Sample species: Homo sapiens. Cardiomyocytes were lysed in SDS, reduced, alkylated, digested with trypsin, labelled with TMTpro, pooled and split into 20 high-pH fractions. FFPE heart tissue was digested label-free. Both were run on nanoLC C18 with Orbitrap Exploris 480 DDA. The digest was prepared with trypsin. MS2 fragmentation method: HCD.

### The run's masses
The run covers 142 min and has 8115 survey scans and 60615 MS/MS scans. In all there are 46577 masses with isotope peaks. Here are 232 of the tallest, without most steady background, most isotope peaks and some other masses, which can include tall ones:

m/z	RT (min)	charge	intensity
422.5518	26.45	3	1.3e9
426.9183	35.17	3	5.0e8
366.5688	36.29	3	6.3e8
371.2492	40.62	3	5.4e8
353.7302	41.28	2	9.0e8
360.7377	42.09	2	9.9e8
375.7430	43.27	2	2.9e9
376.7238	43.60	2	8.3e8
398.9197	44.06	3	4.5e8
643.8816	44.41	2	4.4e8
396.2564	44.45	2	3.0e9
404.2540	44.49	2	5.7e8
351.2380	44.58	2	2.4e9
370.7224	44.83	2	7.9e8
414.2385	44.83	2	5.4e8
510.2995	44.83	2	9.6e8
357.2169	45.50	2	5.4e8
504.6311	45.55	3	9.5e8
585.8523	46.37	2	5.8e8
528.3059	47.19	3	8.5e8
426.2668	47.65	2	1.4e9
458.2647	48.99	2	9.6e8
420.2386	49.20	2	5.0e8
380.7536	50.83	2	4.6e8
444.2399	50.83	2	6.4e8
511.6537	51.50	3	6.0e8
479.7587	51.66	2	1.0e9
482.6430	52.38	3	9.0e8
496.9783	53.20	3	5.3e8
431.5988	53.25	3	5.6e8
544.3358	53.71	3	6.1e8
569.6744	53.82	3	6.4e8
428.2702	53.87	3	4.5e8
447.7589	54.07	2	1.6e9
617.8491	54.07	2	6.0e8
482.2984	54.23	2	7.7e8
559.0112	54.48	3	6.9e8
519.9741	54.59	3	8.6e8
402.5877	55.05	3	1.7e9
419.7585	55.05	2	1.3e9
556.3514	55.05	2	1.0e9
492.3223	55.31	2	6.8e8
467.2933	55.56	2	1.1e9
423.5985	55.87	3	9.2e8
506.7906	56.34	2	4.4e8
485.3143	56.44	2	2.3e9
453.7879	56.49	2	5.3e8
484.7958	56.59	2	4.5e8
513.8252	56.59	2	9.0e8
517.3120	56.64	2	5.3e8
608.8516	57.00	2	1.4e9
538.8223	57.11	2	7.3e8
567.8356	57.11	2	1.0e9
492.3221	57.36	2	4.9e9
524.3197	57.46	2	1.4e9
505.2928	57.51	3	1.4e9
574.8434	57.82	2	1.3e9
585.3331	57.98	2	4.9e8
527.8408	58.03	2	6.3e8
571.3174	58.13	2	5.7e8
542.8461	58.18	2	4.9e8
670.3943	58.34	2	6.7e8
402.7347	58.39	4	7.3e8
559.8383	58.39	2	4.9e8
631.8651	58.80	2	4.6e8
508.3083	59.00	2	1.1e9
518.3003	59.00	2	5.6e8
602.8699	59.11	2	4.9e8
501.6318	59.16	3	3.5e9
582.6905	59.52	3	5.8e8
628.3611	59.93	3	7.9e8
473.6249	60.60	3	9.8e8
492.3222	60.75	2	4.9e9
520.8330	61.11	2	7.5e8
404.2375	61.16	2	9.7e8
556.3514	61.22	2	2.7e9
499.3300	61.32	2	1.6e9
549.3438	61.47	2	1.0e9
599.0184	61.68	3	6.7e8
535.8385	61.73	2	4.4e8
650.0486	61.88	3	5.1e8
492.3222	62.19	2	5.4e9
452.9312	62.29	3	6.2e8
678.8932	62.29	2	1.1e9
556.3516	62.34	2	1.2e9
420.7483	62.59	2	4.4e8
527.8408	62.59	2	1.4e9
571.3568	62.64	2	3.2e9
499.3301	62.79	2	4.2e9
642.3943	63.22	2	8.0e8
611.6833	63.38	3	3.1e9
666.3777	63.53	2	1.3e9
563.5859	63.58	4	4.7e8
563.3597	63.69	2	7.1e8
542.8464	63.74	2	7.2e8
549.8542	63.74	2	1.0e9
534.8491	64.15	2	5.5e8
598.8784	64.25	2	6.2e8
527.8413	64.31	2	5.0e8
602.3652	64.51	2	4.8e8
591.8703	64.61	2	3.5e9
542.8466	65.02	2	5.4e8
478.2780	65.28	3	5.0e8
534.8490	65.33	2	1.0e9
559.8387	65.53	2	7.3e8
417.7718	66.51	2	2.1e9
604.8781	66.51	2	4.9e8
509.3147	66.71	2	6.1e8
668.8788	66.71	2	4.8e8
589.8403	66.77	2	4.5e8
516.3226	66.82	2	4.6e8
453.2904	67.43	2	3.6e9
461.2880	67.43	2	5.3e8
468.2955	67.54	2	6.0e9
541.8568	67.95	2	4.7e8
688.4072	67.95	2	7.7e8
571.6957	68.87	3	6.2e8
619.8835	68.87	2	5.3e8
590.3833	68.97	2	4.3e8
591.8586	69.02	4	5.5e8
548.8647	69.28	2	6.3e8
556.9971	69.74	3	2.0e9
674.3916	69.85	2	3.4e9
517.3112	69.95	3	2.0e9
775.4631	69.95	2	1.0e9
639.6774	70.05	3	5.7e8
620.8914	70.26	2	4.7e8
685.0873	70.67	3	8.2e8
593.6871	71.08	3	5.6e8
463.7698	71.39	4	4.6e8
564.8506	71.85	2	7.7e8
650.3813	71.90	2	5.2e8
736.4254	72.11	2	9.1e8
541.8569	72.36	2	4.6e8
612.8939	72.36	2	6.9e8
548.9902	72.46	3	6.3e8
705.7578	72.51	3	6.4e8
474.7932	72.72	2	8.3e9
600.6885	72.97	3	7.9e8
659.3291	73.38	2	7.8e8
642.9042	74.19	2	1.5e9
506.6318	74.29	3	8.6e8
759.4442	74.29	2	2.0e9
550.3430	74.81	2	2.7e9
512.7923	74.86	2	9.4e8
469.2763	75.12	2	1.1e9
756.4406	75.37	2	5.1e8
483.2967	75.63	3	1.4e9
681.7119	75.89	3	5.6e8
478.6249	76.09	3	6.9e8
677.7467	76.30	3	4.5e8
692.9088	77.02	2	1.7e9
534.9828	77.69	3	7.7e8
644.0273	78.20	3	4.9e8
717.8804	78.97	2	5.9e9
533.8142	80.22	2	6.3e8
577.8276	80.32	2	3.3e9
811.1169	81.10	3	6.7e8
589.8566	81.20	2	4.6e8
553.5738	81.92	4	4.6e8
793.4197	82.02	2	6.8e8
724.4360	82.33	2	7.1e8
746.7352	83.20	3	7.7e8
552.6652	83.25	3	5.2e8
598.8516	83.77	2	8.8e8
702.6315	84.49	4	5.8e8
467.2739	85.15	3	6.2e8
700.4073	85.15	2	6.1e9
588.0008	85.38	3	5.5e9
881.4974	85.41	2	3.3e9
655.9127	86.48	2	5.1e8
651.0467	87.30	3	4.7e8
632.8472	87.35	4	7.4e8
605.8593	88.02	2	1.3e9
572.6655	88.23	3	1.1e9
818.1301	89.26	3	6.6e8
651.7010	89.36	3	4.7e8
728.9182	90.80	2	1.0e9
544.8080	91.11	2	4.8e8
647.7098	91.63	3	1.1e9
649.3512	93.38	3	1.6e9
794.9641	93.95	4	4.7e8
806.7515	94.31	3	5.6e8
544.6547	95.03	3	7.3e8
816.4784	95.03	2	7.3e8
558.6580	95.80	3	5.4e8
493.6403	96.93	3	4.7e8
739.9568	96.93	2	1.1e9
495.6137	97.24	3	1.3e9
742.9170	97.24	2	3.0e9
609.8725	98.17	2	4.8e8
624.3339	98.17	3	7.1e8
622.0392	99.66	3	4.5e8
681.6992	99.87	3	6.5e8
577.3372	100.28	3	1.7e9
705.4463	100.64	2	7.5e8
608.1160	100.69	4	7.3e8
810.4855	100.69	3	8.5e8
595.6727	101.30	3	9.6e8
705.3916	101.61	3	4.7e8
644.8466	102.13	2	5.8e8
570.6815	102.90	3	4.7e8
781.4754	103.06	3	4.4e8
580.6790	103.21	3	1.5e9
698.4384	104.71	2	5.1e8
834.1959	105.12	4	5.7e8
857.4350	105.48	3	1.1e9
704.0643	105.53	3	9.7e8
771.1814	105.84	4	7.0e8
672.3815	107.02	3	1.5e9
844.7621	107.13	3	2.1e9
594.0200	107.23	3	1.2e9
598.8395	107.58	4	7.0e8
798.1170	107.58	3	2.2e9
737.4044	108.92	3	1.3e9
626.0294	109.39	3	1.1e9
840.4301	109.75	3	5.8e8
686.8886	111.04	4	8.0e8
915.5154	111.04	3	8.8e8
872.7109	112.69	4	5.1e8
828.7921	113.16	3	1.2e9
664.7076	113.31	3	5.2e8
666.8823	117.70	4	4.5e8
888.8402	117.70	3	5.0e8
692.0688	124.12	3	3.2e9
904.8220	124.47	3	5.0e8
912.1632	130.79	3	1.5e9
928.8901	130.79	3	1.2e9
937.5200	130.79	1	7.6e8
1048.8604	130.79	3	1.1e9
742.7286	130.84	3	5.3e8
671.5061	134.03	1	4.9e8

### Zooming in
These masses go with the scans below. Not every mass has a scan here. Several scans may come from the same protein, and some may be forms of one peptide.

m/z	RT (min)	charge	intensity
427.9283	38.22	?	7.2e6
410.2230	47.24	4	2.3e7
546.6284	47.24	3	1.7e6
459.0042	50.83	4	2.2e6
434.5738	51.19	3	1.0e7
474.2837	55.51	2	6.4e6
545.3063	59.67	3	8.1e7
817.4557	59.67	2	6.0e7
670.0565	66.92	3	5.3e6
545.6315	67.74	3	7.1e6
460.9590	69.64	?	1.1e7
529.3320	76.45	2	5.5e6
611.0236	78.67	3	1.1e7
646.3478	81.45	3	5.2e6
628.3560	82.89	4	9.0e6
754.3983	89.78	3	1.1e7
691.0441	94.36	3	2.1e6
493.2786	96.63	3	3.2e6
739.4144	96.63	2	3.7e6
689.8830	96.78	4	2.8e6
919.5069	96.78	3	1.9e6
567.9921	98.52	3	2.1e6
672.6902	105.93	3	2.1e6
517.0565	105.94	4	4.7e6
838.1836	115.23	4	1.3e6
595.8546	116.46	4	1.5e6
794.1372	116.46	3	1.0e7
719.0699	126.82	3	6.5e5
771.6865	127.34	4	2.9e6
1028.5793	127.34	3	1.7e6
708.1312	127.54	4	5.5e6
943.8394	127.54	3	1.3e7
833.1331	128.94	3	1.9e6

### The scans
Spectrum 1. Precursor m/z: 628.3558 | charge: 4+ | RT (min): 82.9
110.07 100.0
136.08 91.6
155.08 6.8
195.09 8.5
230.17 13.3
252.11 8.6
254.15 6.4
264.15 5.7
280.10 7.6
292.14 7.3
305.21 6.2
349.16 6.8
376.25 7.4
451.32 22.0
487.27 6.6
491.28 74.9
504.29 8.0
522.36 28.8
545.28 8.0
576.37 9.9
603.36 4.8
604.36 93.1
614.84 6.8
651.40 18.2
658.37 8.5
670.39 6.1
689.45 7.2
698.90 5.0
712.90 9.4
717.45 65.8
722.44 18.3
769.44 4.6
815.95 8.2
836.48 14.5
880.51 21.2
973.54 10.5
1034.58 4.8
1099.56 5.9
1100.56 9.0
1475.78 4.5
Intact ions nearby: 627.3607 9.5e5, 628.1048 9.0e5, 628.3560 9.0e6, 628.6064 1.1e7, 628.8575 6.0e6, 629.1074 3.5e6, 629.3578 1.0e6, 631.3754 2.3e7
Candidate: (+304.21)-ADIIYPGHGPVIHNAEAK(+304.21) [99%]
Source protein: Endoribonuclease LACTB2 (LACTB2, Q53H82)
Annotation: imm(H) 110.07; imm(Y) 136.08; internal PG 155.08; internal GH 195.09; internal HN 252.11; internal GPV 254.15; internal PGH 292.14; tag ion 305.21; internal PGHG 349.16; b1 376.25; y1 451.32; y6^2 487.27; b2 491.28; y2 522.36; internal PGHGPV 545.28; a3 576.37; b3 604.36; b9^2 614.84; y3 651.40; y10^2 670.39; a4 689.45; b11^2 712.90; b4 717.45; y4 722.44; b12^2 769.44; y13^2 815.95; y5 836.48; b5 880.51; y6 973.54; b7 1034.58

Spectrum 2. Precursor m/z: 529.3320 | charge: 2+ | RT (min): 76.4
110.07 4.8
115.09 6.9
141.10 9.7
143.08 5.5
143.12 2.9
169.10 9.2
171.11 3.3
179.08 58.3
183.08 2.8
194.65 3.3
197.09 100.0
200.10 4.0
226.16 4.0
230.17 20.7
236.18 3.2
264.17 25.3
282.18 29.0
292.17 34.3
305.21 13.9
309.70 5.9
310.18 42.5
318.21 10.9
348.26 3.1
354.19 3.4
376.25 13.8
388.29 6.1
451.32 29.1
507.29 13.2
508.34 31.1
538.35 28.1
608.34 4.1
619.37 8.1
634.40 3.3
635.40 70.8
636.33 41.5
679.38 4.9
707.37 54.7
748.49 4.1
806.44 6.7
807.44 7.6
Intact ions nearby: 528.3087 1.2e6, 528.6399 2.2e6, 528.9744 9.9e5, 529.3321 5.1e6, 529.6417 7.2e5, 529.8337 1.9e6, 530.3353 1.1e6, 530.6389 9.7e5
Candidate: (+42.01)-GLPLPSK(+304.21) [85%]; alternatively (+42.01)-GPLLPSK(+304.21) [15%]
These differ by one swap of neighbours.
Source protein: Isoform 3 of Zinc finger protein 17 (ZNF17, P17021-3)
Annotation for the leading candidate: a3 282.18; b3-H2O 292.17; tag ion 305.21; b3 310.18; y1 451.32; y2 538.35; y3 635.40; y4 748.49

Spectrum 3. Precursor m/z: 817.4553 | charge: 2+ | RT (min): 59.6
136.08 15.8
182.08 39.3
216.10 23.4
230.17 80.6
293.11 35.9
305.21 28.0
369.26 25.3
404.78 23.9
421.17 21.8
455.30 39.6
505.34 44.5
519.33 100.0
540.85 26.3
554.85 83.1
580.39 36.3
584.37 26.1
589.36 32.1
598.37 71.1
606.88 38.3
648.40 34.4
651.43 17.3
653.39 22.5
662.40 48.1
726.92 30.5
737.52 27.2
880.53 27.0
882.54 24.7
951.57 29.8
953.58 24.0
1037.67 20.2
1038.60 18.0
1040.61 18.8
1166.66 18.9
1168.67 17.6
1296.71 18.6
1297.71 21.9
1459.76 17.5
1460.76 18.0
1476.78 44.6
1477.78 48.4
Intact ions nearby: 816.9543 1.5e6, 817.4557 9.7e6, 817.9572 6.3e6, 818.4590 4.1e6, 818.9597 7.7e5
Candidate: (+304.21)-K(+304.21)ATQASQEY [99%]
Source protein: Histone H2AX (H2AX, P16104)
Annotation: imm(Y) 136.08; y1 182.08; internal SQ 216.10; y2-H2O 293.11; tag ion 305.21; y3-H2O 421.17; b4^2 519.33; b5^2 554.85; b6-H2O^2 589.36; b6^2 598.37; b7-H2O^2 653.39; b7^2 662.40; b8^2 726.92; b1 737.52; b4 1037.67

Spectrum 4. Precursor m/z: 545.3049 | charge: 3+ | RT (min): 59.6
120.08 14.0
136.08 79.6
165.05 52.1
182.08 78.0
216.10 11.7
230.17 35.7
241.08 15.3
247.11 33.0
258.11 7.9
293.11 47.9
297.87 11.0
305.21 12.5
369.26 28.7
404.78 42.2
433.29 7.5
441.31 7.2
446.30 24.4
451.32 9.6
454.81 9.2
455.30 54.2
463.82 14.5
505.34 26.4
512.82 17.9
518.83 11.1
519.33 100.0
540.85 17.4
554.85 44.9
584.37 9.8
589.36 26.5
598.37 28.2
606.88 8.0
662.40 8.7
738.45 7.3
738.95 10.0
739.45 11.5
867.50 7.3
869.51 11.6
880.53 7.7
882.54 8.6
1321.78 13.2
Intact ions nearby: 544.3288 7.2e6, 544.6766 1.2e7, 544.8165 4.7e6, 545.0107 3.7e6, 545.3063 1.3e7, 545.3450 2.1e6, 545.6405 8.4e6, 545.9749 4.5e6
The same neutral mass as scan 3, in a different charge state and at about the same time. Recurring here: scan 3's b4^2, b5^2, b6^2, b7^2 and y1.
Candidate: (+304.21)-K(+304.21)ATQASQEY [99%]
Source protein: Histone H2AX (H2AX, P16104)
Annotation: imm(Y) 136.08; y1 182.08; internal SQ 216.10; internal QE 258.11; y2-H2O 293.11; tag ion 305.21; b1^2 369.26; b2^2 404.78; b3-H2O^2 446.30; b3^2 455.30; b4^2 519.33; b5^2 554.85; b6-H2O^2 589.36; b6^2 598.37; b7^2 662.40

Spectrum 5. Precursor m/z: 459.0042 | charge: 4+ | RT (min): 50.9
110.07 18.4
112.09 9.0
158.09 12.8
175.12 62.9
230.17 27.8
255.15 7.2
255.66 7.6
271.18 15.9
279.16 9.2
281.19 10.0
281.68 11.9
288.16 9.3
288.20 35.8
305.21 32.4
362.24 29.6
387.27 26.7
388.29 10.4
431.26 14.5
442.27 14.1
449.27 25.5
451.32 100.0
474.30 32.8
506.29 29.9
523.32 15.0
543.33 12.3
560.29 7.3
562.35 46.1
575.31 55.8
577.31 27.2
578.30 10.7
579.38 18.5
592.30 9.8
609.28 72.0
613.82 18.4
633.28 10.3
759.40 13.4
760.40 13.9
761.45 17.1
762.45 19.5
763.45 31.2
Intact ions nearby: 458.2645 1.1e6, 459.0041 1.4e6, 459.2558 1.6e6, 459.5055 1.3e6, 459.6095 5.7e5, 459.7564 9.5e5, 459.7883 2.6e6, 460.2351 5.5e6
Candidate: (+304.21)-AYFHVTC(+57.02)AQK(+304.21) [40%]
Source protein: PHD finger protein 14 (PHF14, O94880), if the peptide is right
Annotation: imm(H) 110.07; y2-NH3^2 281.68; tag ion 305.21; y1 451.32; y2-NH3 562.35; y2 579.38; b7^2 592.30

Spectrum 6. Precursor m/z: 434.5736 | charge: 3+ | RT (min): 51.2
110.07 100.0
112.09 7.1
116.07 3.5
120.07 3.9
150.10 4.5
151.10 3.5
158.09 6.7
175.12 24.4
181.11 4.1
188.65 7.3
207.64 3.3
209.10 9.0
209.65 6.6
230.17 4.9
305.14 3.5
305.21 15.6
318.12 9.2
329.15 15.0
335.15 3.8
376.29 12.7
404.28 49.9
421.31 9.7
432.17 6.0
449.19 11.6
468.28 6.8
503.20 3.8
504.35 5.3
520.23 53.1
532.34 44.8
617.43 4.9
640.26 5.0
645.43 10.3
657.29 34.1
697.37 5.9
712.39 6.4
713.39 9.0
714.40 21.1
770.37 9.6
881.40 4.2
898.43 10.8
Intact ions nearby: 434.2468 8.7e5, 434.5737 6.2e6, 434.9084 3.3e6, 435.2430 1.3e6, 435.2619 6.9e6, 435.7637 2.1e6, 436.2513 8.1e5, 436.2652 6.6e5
Candidate: (+304.21)-VQIHANC(+57.02)R [99%]
Source protein: Cilia- and flagella-associated protein 20 (CFAP20, Q9Y6A4)
Annotation: imm(H) 110.07; imm(R-NH3) 112.09; y1-NH3 158.09; y1 175.12; internal HA-CO 181.11; internal HA 209.10; tag ion 305.21; y2-NH3 318.12; y5^2 329.15; y2 335.15; a1 376.29; b1 404.28; y3-NH3 432.17; y3 449.19; y4-NH3 503.20; a2 504.35; y4 520.23; b2 532.34; a3 617.43; y5-NH3 640.26; b3 645.43; y5 657.29; y6 770.37; y7-NH3 881.40; y7 898.43

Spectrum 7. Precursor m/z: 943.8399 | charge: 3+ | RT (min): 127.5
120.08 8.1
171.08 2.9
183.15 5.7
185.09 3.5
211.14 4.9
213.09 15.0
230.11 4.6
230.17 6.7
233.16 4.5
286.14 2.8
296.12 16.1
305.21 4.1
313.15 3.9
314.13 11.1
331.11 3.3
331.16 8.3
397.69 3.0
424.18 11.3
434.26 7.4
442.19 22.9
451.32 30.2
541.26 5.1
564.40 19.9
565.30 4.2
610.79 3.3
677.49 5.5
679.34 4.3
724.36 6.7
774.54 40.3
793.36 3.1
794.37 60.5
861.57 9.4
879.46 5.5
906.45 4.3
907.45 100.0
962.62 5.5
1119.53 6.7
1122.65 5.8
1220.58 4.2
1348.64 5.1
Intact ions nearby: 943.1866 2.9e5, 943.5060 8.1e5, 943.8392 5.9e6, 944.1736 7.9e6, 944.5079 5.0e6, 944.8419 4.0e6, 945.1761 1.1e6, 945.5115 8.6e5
Candidate: (+304.21)-EMNDLPDTQVFIC(+57.02)TSPLLK(+304.21) [99%]
Source protein: 5'(3')-deoxyribonucleotidase, cytosolic type (NT5C, Q8TCD5)
Annotation: imm(F) 120.08; internal LP-CO 183.15; internal SP 185.09; internal LP 211.14; internal PD 213.09; internal TQ 230.11; internal TSP 286.14; internal PDT-H2O 296.12; tag ion 305.21; internal PDT 314.13; b1 434.26; internal PDTQ 442.19; y1 451.32; internal PDTQV 541.26; y2 564.40; b2 565.30; y3 677.49; b3 679.34; y4 774.54; b4 794.37; y5 861.57; a5 879.46; b5 907.45; y6 962.62; b7 1119.53; y7 1122.65; b8 1220.58; b9 1348.64

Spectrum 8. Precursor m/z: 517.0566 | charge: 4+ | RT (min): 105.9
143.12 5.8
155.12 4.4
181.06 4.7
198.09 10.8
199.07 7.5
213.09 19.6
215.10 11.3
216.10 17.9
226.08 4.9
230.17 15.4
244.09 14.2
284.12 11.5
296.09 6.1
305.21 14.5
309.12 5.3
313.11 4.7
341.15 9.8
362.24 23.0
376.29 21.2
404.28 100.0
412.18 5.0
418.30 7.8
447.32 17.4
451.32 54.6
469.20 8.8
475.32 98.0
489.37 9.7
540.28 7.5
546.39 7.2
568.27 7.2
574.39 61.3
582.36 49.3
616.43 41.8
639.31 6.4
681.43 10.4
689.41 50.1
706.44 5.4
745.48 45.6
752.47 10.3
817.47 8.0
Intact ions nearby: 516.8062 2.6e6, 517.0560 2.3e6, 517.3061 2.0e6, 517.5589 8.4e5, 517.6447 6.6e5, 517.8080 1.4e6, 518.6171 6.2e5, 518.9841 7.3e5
Candidate: no reliable match

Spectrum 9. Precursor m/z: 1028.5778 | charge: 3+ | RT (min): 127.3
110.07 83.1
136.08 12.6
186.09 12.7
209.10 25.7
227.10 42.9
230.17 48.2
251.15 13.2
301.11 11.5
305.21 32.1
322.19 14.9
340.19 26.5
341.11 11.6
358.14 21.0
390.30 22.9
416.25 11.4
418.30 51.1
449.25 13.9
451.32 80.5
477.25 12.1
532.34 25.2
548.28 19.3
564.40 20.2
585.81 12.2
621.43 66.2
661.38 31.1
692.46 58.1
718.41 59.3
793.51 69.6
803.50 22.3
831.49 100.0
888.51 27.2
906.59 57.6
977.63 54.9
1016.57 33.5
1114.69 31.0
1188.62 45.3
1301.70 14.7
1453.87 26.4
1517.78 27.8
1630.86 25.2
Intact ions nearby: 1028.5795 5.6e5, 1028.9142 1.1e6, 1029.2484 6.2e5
Candidate: (+304.21)-INEGIGQGDLSELPELHALTAGLK(+304.21) [99%]
Source protein: Peroxisomal acyl-coenzyme A oxidase 1 (ACOX1, Q15067)
Annotation: imm(H) 110.07; internal GQ 186.09; internal HA 209.10; internal PE 227.10; internal LH 251.15; internal NEG 301.11; tag ion 305.21; internal LHA 322.19; internal ELP 340.19; internal GQGD 358.14; a1 390.30; b1 418.30; y1 451.32; internal PELH 477.25; b2 532.34; internal PELHA 548.28; y2 564.40; y3 621.43; b3 661.38; y4 692.46; b4 718.41; y5 793.51; a5 803.50; b5 831.49; b6 888.51; y6 906.59; y7 977.63; b7 1016.57; y8 1114.69; b9 1188.62; b10 1301.70; y11 1453.87; b12 1517.78; b13 1630.86

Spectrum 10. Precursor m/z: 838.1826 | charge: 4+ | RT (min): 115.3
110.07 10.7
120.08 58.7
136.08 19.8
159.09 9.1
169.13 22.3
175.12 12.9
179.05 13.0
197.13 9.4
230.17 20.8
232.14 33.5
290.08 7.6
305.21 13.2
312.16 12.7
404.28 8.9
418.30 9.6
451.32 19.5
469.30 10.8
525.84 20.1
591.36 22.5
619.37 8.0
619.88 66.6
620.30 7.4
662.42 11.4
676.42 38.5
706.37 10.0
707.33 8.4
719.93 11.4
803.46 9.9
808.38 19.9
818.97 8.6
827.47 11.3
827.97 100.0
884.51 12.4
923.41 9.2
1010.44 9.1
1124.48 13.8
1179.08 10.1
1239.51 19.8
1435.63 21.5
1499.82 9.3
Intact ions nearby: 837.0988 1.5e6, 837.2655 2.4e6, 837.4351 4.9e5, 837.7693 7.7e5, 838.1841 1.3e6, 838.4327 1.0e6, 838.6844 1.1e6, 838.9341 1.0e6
Candidate: (+304.21)-K(+304.21)AELMGISTDIFPVDNSDTSSSVDGR [99%]
Source protein: PHD finger protein 14 (PHF14, O94880)
Annotation: imm(F) 120.08; internal PV-CO 169.13; y1 175.12; internal PV 197.13; y2 232.14; tag ion 305.21; internal PVD 312.16; b3^2 469.30; b4^2 525.84; b5^2 591.36; b6^2 619.88; y6 620.30; b7^2 676.42; y7 707.33; b8^2 719.93; y8 808.38; b10-H2O^2 818.97; b10^2 827.97; b11^2 884.51; y9 923.41; y10 1010.44; y11 1124.48; y12 1239.51; y14 1435.63

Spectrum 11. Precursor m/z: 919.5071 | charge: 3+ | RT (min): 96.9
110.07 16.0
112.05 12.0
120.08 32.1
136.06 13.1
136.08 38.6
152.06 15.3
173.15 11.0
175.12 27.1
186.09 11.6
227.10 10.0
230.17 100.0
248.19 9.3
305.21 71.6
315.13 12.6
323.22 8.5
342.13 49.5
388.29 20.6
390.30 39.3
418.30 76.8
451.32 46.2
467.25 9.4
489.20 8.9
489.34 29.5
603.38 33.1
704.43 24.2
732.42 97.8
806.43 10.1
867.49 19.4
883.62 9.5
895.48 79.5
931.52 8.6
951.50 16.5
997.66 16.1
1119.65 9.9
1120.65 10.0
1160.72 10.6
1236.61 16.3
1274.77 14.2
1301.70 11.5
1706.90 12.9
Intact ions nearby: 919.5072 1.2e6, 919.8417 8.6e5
Candidate: (+304.21)-IANEYPEDFVNYNK(+304.21)K(+304.21) [99%]
Source protein: Inactive phospholipase C-like protein 1 (PLCL1, Q15111)
Annotation: imm(F) 120.08; imm(Y) 136.08; internal AN 186.09; internal PE 227.10; tag ion 305.21; internal ANE 315.13; internal PED 342.13; a1 390.30; b1 418.30; y1 451.32; internal PEDF 489.20; b2 489.34; b3 603.38; a4 704.43; b4 732.42; a5 867.49; y2 883.62; b5 895.48; y10^2 931.52; y3 997.66; y4 1160.72; b8 1236.61; y5 1274.77

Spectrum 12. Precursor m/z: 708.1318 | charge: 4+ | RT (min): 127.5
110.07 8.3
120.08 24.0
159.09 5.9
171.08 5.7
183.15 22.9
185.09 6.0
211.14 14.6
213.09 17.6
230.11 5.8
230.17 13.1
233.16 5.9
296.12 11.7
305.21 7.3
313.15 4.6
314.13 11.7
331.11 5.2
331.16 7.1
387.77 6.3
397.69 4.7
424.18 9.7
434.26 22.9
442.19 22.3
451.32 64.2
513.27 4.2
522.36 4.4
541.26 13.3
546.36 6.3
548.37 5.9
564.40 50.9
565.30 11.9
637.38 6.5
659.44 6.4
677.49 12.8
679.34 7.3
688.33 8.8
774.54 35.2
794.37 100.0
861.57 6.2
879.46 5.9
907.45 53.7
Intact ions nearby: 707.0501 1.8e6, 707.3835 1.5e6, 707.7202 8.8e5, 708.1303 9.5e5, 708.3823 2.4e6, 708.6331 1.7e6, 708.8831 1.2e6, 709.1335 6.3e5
Same neutral mass as scan 7, at another charge and at about the same time. Recurring here: that scan's b3, b4, b5, y1, y2, y3, y4 and y5.
Candidate: (+304.21)-EMNDLPDTQVFIC(+57.02)TSPLLK(+304.21) [99%]
Source protein: 5'(3')-deoxyribonucleotidase, cytosolic type (NT5C, Q8TCD5)
Annotation: imm(F) 120.08; internal LP-CO 183.15; internal SP 185.09; internal LP 211.14; internal PD 213.09; internal TQ 230.11; internal PDT-H2O 296.12; tag ion 305.21; internal PDT 314.13; y4^2 387.77; b1 434.26; internal PDTQ 442.19; y1 451.32; internal PDTQV 541.26; y2 564.40; b2 565.30; y3 677.49; b3 679.34; internal PDTQVF 688.33; y4 774.54; b4 794.37; y5 861.57; a5 879.46; b5 907.45

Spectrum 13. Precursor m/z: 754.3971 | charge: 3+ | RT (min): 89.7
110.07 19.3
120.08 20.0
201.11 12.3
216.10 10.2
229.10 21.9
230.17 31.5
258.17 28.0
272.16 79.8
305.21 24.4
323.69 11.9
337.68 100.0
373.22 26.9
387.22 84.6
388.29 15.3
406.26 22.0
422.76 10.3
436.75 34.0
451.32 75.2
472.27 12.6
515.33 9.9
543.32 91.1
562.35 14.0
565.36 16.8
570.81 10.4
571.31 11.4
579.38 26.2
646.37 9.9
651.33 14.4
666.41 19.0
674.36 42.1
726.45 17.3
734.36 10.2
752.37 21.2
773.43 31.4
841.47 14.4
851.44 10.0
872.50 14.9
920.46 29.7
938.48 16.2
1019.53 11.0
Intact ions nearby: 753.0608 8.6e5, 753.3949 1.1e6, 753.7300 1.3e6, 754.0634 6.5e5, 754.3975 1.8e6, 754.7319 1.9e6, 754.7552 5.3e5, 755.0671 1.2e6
Candidate: (+304.21)-SDGSTVSVPMMAQTNK(+304.21) [90%]
Source protein: Plasminogen activator inhibitor 1 (SERPINE1, P05121)
Annotation: tag ion 305.21; y1 451.32; y2 565.36; b4 651.33; y3 666.41; b5-H2O 734.36; b5 752.37; b6 851.44; b7-H2O 920.46; b7 938.48; b8-H2O 1019.53
Apparently also in the isolation window: (+304.21)-THMVVANTMEDFQK(+304.21) [z=3] - b2 543.32; y2 579.38; b3 674.36; y3 726.45; b4 773.43; y4 841.47; b5 872.50

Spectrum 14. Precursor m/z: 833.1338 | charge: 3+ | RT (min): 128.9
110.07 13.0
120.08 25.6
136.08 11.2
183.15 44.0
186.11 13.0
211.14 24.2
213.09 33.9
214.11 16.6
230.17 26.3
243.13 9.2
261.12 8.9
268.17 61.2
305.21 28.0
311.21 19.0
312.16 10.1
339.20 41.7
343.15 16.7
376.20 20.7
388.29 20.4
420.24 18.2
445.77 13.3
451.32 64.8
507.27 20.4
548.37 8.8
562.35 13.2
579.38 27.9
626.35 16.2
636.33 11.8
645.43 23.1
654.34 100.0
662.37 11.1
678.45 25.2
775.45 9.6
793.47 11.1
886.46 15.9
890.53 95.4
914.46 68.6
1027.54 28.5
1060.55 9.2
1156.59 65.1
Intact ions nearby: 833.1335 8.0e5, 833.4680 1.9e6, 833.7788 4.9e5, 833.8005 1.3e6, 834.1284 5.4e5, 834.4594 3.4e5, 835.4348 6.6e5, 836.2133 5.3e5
Candidate: (+304.21)-DSFPYLEPLGAIPDVQK(+304.21) [99%]
Source protein: Inactive phospholipase C-like protein 1 (PLCL1, Q15111)
Annotation: imm(F) 120.08; imm(Y) 136.08; internal PL-CO 183.15; internal PL 211.14; internal PD 213.09; internal LE 243.13; internal PY 261.12; internal PLG 268.17; tag ion 305.21; internal PDV 312.16; internal PLGA 339.20; b1 420.24; y5^2 445.77; y1 451.32; b2 507.27; y2-NH3 562.35; y2 579.38; a3 626.35; b3-H2O 636.33; b3 654.34; y3 678.45; y4 793.47; a5 886.46; y5 890.53; b5 914.46; b6 1027.54; b7 1156.59

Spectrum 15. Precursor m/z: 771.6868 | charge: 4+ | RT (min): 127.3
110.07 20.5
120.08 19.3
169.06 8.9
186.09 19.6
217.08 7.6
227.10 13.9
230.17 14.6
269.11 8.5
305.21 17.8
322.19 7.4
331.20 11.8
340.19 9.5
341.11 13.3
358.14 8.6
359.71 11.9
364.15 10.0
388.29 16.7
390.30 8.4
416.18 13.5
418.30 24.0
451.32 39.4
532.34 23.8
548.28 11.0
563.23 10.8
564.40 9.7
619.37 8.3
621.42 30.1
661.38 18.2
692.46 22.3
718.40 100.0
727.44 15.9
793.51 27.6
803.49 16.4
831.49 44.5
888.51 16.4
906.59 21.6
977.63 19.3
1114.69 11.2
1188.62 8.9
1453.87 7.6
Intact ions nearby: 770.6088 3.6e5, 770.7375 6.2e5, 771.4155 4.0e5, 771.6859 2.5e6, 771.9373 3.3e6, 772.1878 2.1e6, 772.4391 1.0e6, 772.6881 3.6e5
The same neutral mass as scan 9, at another charge and at about the same time. The peaks in common include scan 9's y2, y3, y4, y5, y6, y7, y8 and y11.
Candidate: (+304.21)-INEGIGQGDLSELPELHALTAGLK(+304.21) [99%]
Source protein: Peroxisomal acyl-coenzyme A oxidase 1 (ACOX1, Q15067)
Annotation: imm(H) 110.07; internal GQ 186.09; internal SE 217.08; internal PE 227.10; tag ion 305.21; internal LHA 322.19; internal ELP 340.19; internal GQGD 358.14; a1 390.30; b1 418.30; y1 451.32; b2 532.34; internal PELHA 548.28; y2 564.40; y3 621.42; b3 661.38; y4 692.46; b4 718.40; y11^2 727.44; y5 793.51; a5 803.49; b5 831.49; b6 888.51; y6 906.59; y7 977.63; y8 1114.69; b9 1188.62; y11 1453.87

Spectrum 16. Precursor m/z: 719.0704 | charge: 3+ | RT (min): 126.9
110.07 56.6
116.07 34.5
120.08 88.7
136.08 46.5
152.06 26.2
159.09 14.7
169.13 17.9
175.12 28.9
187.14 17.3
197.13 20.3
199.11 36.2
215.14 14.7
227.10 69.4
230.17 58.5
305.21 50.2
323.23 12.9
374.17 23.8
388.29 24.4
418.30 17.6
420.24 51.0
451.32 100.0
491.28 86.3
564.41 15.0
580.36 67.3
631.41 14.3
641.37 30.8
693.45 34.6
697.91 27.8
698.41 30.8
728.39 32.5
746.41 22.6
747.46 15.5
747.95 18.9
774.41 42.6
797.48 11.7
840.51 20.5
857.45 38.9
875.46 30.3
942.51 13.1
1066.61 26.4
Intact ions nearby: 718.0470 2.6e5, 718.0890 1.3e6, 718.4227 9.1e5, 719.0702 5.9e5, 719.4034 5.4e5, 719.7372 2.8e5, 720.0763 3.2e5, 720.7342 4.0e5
Candidate: (+304.21)-DAPWTLTPEFLEK(+304.21) [99%]
Source protein: Choline-phosphate cytidylyltransferase B (PCYT1B, Q9Y5K3)
Annotation: imm(F) 120.08; imm(W) 159.09; internal TL-CO 187.14; internal TL-H2O 197.13; internal TP 199.11; internal TL 215.14; internal PE 227.10; tag ion 305.21; internal PEF 374.17; b1 420.24; y1 451.32; b2 491.28; y2 580.36; y3 693.45; a4 746.41; b4 774.41; y4 840.51; b5-H2O 857.45; b5 875.46; y6 1066.61

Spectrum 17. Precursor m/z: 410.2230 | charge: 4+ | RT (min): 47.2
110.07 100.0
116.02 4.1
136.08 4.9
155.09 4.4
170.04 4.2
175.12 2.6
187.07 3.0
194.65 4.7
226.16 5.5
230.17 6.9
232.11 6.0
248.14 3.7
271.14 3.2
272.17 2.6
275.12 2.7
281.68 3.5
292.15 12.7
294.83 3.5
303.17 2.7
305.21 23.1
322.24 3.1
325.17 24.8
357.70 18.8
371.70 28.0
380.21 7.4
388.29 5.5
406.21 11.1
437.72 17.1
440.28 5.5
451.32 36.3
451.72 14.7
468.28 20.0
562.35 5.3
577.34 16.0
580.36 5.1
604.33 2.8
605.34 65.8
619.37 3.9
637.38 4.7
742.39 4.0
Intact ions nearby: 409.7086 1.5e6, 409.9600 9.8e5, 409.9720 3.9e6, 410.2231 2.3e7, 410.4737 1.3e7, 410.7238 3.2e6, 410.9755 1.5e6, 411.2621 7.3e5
Candidate: (+304.21)-YHHC(+57.02)VGEK(+304.21) [99%]
Source protein: 5'(3')-deoxyribonucleotidase, cytosolic type (NT5C, Q8TCD5)
Annotation: imm(H) 110.07; imm(Y) 136.08; internal GE 187.07; y1^2 226.16; b3^3 248.14; internal HH 275.12; y2-H2O^2 281.68; b2^2 303.17; tag ion 305.21; b3^2 371.70; a1 440.28; y1 451.32; b4^2 451.72; b1 468.28; y2-H2O 562.35; a2 577.34; y2 580.36; b2 605.34; y3-H2O 619.37; y3 637.38; b3 742.39

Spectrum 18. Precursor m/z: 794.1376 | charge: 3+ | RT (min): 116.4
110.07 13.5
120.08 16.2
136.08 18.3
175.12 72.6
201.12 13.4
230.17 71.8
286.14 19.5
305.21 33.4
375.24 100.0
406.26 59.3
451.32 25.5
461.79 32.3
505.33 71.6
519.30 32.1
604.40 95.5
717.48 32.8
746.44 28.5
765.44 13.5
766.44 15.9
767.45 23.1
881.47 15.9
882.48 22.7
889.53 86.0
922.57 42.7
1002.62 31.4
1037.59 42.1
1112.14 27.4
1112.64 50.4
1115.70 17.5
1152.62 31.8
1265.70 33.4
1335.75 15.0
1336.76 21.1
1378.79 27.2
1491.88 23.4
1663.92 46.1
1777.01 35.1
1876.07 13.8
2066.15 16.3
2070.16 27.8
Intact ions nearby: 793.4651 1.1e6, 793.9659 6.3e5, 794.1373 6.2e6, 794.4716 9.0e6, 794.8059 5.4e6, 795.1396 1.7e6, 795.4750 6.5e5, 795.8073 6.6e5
Candidate: (+304.21)-TVVLGDLLIDDK(+304.21)DTVR [99%]
Source protein: 5'(3')-deoxyribonucleotidase, cytosolic type (NT5C, Q8TCD5)
Annotation: y1 175.12; internal TV 201.12; internal LGD 286.14; tag ion 305.21; y3 375.24; b1 406.26; y5^2 461.79; b2 505.33; y6^2 519.30; b3 604.40; b4 717.48; y10^2 746.44; b6 889.53; y5 922.57; b7 1002.62; y6 1037.59; b8 1115.70; y7 1152.62; y8 1265.70; y9 1378.79; y10 1491.88; y12 1663.92; y13 1777.01; y14 1876.07

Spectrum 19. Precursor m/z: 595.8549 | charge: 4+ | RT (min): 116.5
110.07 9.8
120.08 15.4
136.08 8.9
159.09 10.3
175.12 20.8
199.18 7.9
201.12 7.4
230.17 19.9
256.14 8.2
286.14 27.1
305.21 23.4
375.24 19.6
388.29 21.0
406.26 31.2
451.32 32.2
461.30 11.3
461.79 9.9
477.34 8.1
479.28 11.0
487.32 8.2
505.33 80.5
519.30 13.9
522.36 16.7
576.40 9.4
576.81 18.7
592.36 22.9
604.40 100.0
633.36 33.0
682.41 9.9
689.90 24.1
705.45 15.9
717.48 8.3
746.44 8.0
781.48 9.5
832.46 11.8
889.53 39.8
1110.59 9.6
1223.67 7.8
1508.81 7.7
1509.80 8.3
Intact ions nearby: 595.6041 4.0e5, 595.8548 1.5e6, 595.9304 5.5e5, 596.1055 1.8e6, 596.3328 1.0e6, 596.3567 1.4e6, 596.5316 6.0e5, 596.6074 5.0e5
Same neutral mass as scan 18, in a different charge state and at about the same time. Shared peaks include scan 18's b3, b4, b6, y1, y3, y5^2, y6^2 and y10^2.
Candidate: (+304.21)-TVVLGDLLIDDK(+304.21)DTVR [99%]
Source protein: 5'(3')-deoxyribonucleotidase, cytosolic type (NT5C, Q8TCD5)
Annotation: y1 175.12; internal TV 201.12; internal LGD 286.14; tag ion 305.21; y3 375.24; b1 406.26; y5^2 461.79; a2 477.34; b2-H2O 487.32; b2 505.33; y6^2 519.30; a3 576.40; y7^2 576.81; b3 604.40; y8^2 633.36; y9^2 689.90; b4 717.48; y10^2 746.44; y12^2 832.46; b6 889.53

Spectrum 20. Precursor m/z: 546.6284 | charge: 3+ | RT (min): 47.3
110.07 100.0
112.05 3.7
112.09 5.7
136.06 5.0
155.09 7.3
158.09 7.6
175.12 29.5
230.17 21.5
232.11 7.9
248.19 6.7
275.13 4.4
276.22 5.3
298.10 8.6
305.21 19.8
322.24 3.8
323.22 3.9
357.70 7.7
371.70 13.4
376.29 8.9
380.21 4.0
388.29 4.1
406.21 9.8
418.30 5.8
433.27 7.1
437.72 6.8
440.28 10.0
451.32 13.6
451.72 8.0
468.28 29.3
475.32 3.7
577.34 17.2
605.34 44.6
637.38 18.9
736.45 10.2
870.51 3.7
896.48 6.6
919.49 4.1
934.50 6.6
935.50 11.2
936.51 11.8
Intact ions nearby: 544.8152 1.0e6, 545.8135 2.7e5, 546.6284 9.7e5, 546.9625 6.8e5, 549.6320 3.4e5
The same neutral mass as scan 17, in a different charge state and at about the same time. The peaks in common include scan 17's b1, b2, b3^2, b4^2, y1 and y3.
Candidate: (+304.21)-YHHC(+57.02)VGEK(+304.21) [99%]
Source protein: 5'(3')-deoxyribonucleotidase, cytosolic type (NT5C, Q8TCD5)
Annotation: imm(H) 110.07; internal HH 275.13; internal HC(+57.02) 298.10; tag ion 305.21; b3^2 371.70; a1 440.28; y1 451.32; b4^2 451.72; b1 468.28; a2 577.34; b2 605.34; y3 637.38; y4 736.45; y5 896.48

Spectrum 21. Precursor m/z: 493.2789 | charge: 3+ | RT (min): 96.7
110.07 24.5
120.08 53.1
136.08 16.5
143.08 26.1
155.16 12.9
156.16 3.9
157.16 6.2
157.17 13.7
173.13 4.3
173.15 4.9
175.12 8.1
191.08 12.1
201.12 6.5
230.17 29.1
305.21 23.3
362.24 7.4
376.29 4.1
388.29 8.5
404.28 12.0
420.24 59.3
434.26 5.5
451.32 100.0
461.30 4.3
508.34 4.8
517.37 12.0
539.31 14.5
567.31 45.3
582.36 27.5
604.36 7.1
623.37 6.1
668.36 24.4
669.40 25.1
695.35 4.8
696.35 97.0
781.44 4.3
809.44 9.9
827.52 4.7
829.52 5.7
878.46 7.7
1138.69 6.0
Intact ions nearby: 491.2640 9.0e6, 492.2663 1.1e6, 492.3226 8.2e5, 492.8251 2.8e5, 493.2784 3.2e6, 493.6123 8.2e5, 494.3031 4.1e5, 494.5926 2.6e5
Candidate: (+304.21)-DFELSMK(+304.21) [99%]
Source protein: Inactive phospholipase C-like protein 1 (PLCL1, Q15111)
Annotation: imm(F) 120.08; internal LS-CO 173.13; internal LS 201.12; tag ion 305.21; b1 420.24; y1 451.32; a2 539.31; b2 567.31; y2 582.36; a3 668.36; y3 669.40; b3 696.35; a4 781.44; b4 809.44; b5-H2O 878.46

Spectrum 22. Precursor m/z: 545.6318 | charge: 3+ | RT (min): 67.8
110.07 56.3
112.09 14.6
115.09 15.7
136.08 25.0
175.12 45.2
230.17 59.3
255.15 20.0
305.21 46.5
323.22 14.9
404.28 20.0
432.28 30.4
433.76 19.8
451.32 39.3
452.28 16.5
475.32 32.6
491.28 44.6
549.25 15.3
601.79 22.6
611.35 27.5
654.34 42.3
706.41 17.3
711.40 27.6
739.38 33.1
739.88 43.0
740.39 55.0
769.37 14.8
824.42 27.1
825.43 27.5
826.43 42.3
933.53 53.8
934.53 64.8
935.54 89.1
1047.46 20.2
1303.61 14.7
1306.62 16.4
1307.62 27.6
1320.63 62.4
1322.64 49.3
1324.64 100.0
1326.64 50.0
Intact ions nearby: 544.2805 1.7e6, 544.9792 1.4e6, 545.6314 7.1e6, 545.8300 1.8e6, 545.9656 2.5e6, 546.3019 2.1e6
Candidate: (+304.21)-FSDDRVC(+57.02)K(+304.21) [90%]
Source protein: Putative RNA-binding protein Luc7-like 2 (LUC7L2, Q9Y383)
Annotation: imm(R-NH3) 112.09; tag ion 305.21; y4^2 433.76; y1 451.32; b1 452.28; y5^2 491.28; y2 611.35; b3 654.34; b4 769.37

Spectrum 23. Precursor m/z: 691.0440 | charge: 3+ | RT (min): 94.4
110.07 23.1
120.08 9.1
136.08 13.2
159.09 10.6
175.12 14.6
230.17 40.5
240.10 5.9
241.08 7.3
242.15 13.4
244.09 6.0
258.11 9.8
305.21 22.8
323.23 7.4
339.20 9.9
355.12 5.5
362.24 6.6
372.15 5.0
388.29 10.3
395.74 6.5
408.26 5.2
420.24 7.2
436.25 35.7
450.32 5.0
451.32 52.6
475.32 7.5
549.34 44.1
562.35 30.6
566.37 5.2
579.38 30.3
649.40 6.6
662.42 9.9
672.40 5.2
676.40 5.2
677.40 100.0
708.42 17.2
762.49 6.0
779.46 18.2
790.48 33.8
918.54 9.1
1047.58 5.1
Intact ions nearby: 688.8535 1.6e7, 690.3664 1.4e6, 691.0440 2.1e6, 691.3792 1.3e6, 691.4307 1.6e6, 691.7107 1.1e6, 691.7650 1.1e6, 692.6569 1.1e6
Candidate: (+304.21)-MIQIQENMAEQK(+304.21) [99%]
Source protein: PHD finger protein 14 (PHF14, O94880)
Annotation: internal QE-H2O 240.10; internal IQ 242.15; internal EN 244.09; internal QE 258.11; tag ion 305.21; internal QEN 372.15; a1 408.26; b1 436.25; y1 451.32; b2 549.34; y2-NH3 562.35; y2 579.38; a3 649.40; b3 677.40; y3 708.42; a4 762.49; y4 779.46; b4 790.48; b5 918.54; b6 1047.58

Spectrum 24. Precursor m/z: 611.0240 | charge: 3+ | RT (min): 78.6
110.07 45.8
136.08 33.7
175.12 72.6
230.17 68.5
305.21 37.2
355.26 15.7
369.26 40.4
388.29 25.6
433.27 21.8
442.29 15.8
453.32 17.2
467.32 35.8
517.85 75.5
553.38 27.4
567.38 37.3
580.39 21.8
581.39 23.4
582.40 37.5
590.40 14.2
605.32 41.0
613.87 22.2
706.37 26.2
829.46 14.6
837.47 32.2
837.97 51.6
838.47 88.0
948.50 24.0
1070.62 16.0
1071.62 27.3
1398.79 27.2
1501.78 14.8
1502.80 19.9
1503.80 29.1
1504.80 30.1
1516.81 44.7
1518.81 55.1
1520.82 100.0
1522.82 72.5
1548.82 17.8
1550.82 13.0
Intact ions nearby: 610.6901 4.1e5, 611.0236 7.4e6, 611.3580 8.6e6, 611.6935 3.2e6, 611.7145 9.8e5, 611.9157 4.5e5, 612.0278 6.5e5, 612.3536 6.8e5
Candidate: (+304.21)-QGDTIEYLK(+304.21)R [99%]
Source protein: Transmembrane protein 192 (TMEM192, Q8IY95)
Annotation: imm(Y) 136.08; y1 175.12; tag ion 305.21; b1 433.27; y4^2 442.29; y2-NH3 590.40; b3 605.32; y7^2 613.87; b4 706.37; b6 948.50; y9 1398.79

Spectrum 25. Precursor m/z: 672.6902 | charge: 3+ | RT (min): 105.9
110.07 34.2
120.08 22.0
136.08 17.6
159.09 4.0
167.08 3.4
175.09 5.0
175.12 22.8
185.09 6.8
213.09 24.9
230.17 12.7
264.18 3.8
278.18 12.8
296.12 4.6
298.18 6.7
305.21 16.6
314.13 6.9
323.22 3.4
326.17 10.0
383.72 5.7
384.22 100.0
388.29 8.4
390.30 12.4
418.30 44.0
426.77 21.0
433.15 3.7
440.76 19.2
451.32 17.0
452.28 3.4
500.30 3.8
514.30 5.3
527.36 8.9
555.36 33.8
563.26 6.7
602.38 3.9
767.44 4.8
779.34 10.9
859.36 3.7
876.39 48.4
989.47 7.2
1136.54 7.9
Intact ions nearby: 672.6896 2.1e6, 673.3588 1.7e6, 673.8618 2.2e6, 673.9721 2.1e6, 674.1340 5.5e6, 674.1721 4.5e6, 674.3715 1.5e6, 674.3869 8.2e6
Candidate: (+304.21)-LHPDIFLPSEIC(+57.02)DR [99%]
Source protein: Protein zer-1 homolog (ZER1, Q7Z7L7)
Annotation: imm(H) 110.07; imm(F) 120.08; internal PS-H2O 167.08; y1 175.12; internal PS 185.09; internal PD 213.09; b2^2 278.18; internal PSE-H2O 296.12; internal LPS 298.18; tag ion 305.21; internal PSE 314.13; internal PDI 326.17; b4^2 384.22; a1 390.30; b1 418.30; y3-NH3 433.15; b5^2 440.76; b6^2 514.30; a2 527.36; b2 555.36; y4 563.26; b4 767.44; y6 779.34; y7-NH3 859.36; y7 876.39; y8 989.47; y9 1136.54

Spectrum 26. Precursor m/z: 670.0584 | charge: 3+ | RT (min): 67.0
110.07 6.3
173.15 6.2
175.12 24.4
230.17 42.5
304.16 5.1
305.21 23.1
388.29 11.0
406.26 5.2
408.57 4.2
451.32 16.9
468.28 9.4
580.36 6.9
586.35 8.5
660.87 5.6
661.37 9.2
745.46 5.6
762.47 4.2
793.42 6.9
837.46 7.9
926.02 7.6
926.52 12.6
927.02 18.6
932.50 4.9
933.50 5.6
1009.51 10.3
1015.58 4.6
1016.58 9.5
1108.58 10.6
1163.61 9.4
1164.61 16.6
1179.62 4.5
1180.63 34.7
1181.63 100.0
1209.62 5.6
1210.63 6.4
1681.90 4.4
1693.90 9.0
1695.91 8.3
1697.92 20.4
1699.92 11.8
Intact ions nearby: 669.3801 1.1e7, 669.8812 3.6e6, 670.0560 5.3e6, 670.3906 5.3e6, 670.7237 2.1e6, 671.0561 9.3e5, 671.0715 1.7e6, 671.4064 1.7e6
Candidate: (+304.21)-YK(+304.21)VGDQEEK(+304.21) [90%]
Source protein: Protein arginine N-methyltransferase 6 (PRMT6, Q96LA8)
Annotation: tag ion 305.21; y1 451.32; b1 468.28; y2 580.36; b5^2 586.35; y4 837.46; y6 1009.51; y7 1108.58

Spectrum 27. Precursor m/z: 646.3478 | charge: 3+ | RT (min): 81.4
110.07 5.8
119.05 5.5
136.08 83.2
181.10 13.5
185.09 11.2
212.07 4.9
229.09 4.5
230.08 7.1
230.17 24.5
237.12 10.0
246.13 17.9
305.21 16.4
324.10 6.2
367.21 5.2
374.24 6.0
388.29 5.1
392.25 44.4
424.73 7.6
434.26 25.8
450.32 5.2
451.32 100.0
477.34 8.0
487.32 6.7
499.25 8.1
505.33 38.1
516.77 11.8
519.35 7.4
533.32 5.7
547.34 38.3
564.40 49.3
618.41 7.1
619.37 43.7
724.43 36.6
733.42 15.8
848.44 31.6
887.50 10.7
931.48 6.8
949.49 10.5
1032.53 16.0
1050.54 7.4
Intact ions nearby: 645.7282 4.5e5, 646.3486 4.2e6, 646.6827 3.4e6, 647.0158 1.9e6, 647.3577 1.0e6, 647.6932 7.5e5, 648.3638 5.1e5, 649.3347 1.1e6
Candidate: (+304.21)-SINNDTTYC(+57.02)IK(+304.21) [99%]
Source protein: Endoribonuclease LACTB2 (LACTB2, Q53H82)
Annotation: imm(Y) 136.08; internal NN 229.09; internal ND 230.08; tag ion 305.21; internal YC(+57.02) 324.10; b1 392.25; y1 451.32; a2 477.34; b2-H2O 487.32; b2 505.33; y2 564.40; b3 619.37; y3 724.43; b4 733.42; b5 848.44; y4 887.50; b6-H2O 931.48; b6 949.49; b7-H2O 1032.53; b7 1050.54

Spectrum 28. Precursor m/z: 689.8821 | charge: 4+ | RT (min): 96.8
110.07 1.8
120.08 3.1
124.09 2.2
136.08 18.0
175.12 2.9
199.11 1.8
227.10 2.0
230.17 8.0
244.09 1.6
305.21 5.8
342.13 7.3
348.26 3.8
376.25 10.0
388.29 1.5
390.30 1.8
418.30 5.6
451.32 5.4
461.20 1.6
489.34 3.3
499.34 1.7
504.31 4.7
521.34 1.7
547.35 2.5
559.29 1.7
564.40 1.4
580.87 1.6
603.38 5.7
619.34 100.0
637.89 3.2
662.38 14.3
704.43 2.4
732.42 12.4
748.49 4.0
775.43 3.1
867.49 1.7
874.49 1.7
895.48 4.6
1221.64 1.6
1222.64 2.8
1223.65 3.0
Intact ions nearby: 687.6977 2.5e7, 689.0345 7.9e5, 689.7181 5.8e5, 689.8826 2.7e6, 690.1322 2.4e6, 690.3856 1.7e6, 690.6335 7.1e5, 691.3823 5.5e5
The same neutral mass as scan 11, in a different charge state and at about the same time. Recurring here: scan 11's b1, b2, b3, b4, b5 and y1.
Candidate: (+304.21)-IANEYPEDFVNYNK(+304.21)K(+304.21) [99%]
Source protein: Inactive phospholipase C-like protein 1 (PLCL1, Q15111)
Annotation: imm(F) 120.08; imm(Y) 136.08; tag ion 305.21; internal PED 342.13; a1 390.30; b1 418.30; y1 451.32; b2 489.34; y3^2 499.34; y4^2 580.87; b3 603.38; y5^2 637.89; a4 704.43; b4 732.42; a5 867.49; b5 895.48

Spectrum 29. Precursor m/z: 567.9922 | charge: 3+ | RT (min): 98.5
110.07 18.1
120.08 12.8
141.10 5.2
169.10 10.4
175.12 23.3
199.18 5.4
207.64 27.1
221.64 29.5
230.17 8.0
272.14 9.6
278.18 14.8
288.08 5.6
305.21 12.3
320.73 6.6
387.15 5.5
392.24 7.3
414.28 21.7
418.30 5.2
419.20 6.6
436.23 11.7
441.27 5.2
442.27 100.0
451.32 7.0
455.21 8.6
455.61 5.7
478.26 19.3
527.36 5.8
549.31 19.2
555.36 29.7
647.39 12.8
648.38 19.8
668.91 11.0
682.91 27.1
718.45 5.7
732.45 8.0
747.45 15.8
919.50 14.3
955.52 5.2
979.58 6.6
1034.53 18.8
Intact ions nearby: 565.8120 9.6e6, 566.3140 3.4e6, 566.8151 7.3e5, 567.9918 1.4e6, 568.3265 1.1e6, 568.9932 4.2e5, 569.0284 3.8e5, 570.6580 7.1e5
Candidate: (+304.21)-HLIDGDVVLFNR [99%]
Source protein: DNA-directed RNA polymerase III subunit RPC1 (POLR3A, O14802)
Annotation: imm(H) 110.07; imm(F) 120.08; y1 175.12; b1^2 221.64; y2-NH3 272.14; b2^2 278.18; internal DGD 288.08; tag ion 305.21; internal DGDV 387.15; b4^2 392.24; a1 414.28; y3-NH3 419.20; y3 436.23; b1 442.27; b6^2 478.26; a2 527.36; y4 549.31; b2 555.36; y5 648.38; y6 747.45; y8 919.50; b6 955.52; y9 1034.53

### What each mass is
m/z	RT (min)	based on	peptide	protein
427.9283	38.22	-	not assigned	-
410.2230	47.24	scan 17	(+304.21)-YHHC(+57.02)VGEK(+304.21)	NT5C
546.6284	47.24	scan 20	(+304.21)-YHHC(+57.02)VGEK(+304.21)	NT5C
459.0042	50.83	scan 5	(+304.21)-AYFHVTC(+57.02)AQK(+304.21) (only a guess)	PHF14, if the peptide is right
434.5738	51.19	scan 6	(+304.21)-VQIHANC(+57.02)R	CFAP20
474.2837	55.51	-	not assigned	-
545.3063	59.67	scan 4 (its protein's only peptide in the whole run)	(+304.21)-K(+304.21)ATQASQEY	H2AX (rests on one peptide)
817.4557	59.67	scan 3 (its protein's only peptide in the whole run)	(+304.21)-K(+304.21)ATQASQEY	H2AX (rests on one peptide)
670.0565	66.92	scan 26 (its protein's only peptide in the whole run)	(+304.21)-YK(+304.21)VGDQEEK(+304.21)	PRMT6 (rests on one peptide)
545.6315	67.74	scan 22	(+304.21)-FSDDRVC(+57.02)K(+304.21)	LUC7L2
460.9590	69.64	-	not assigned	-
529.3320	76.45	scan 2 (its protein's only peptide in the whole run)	(+42.01)-GLPLPSK(+304.21)	ZNF17 (rests on one peptide)
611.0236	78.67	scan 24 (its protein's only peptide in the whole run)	(+304.21)-QGDTIEYLK(+304.21)R	TMEM192 (rests on one peptide)
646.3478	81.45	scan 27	(+304.21)-SINNDTTYC(+57.02)IK(+304.21)	LACTB2
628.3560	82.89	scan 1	(+304.21)-ADIIYPGHGPVIHNAEAK(+304.21)	LACTB2
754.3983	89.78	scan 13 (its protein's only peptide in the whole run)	(+304.21)-SDGSTVSVPMMAQTNK(+304.21)	SERPINE1 (rests on one peptide)
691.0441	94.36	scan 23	(+304.21)-MIQIQENMAEQK(+304.21)	PHF14
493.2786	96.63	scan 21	(+304.21)-DFELSMK(+304.21)	PLCL1
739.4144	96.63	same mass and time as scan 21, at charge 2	(+304.21)-DFELSMK(+304.21)	PLCL1
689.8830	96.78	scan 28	(+304.21)-IANEYPEDFVNYNK(+304.21)K(+304.21)	PLCL1
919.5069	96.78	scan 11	(+304.21)-IANEYPEDFVNYNK(+304.21)K(+304.21)	PLCL1
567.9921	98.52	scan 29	(+304.21)-HLIDGDVVLFNR	POLR3A
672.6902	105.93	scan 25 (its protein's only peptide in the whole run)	(+304.21)-LHPDIFLPSEIC(+57.02)DR	ZER1 (rests on one peptide)
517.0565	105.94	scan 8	not assigned	-
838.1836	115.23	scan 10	(+304.21)-K(+304.21)AELMGISTDIFPVDNSDTSSSVDGR	PHF14
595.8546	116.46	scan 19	(+304.21)-TVVLGDLLIDDK(+304.21)DTVR	NT5C
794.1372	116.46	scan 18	(+304.21)-TVVLGDLLIDDK(+304.21)DTVR	NT5C
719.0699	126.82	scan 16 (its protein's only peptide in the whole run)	(+304.21)-DAPWTLTPEFLEK(+304.21)	PCYT1B (rests on one peptide)
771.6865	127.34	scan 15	(+304.21)-INEGIGQGDLSELPELHALTAGLK(+304.21)	ACOX1
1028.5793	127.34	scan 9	(+304.21)-INEGIGQGDLSELPELHALTAGLK(+304.21)	ACOX1
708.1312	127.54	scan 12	(+304.21)-EMNDLPDTQVFIC(+57.02)TSPLLK(+304.21)	NT5C
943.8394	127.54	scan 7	(+304.21)-EMNDLPDTQVFIC(+57.02)TSPLLK(+304.21)	NT5C
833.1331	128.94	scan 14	(+304.21)-DSFPYLEPLGAIPDVQK(+304.21)	PLCL1

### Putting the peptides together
- Scans 1 and 27: 2 peptides of Endoribonuclease LACTB2 (LACTB2, Q53H82). These scans cover residues 92-102 and 192-209 of its 288 residues.
- Scans 7, 12, 17, 18, 19 and 20: 3 peptides of 5'(3')-deoxyribonucleotidase, cytosolic type (NT5C, Q8TCD5). These scans cover residues 86-112 and 135-150 of its 201 residues.
- Scans 10 and 23: 2 peptides of PHD finger protein 14 (PHF14, O94880). These scans cover residues 582-607 and 630-641 of its 948 residues. Scan 5 may belong here too.
- Scans 11, 14, 21 and 28: 3 peptides of Inactive phospholipase C-like protein 1 (PLCL1, Q15111). These scans cover residues 599-605, 623-637 and 949-965 of its 1095 residues.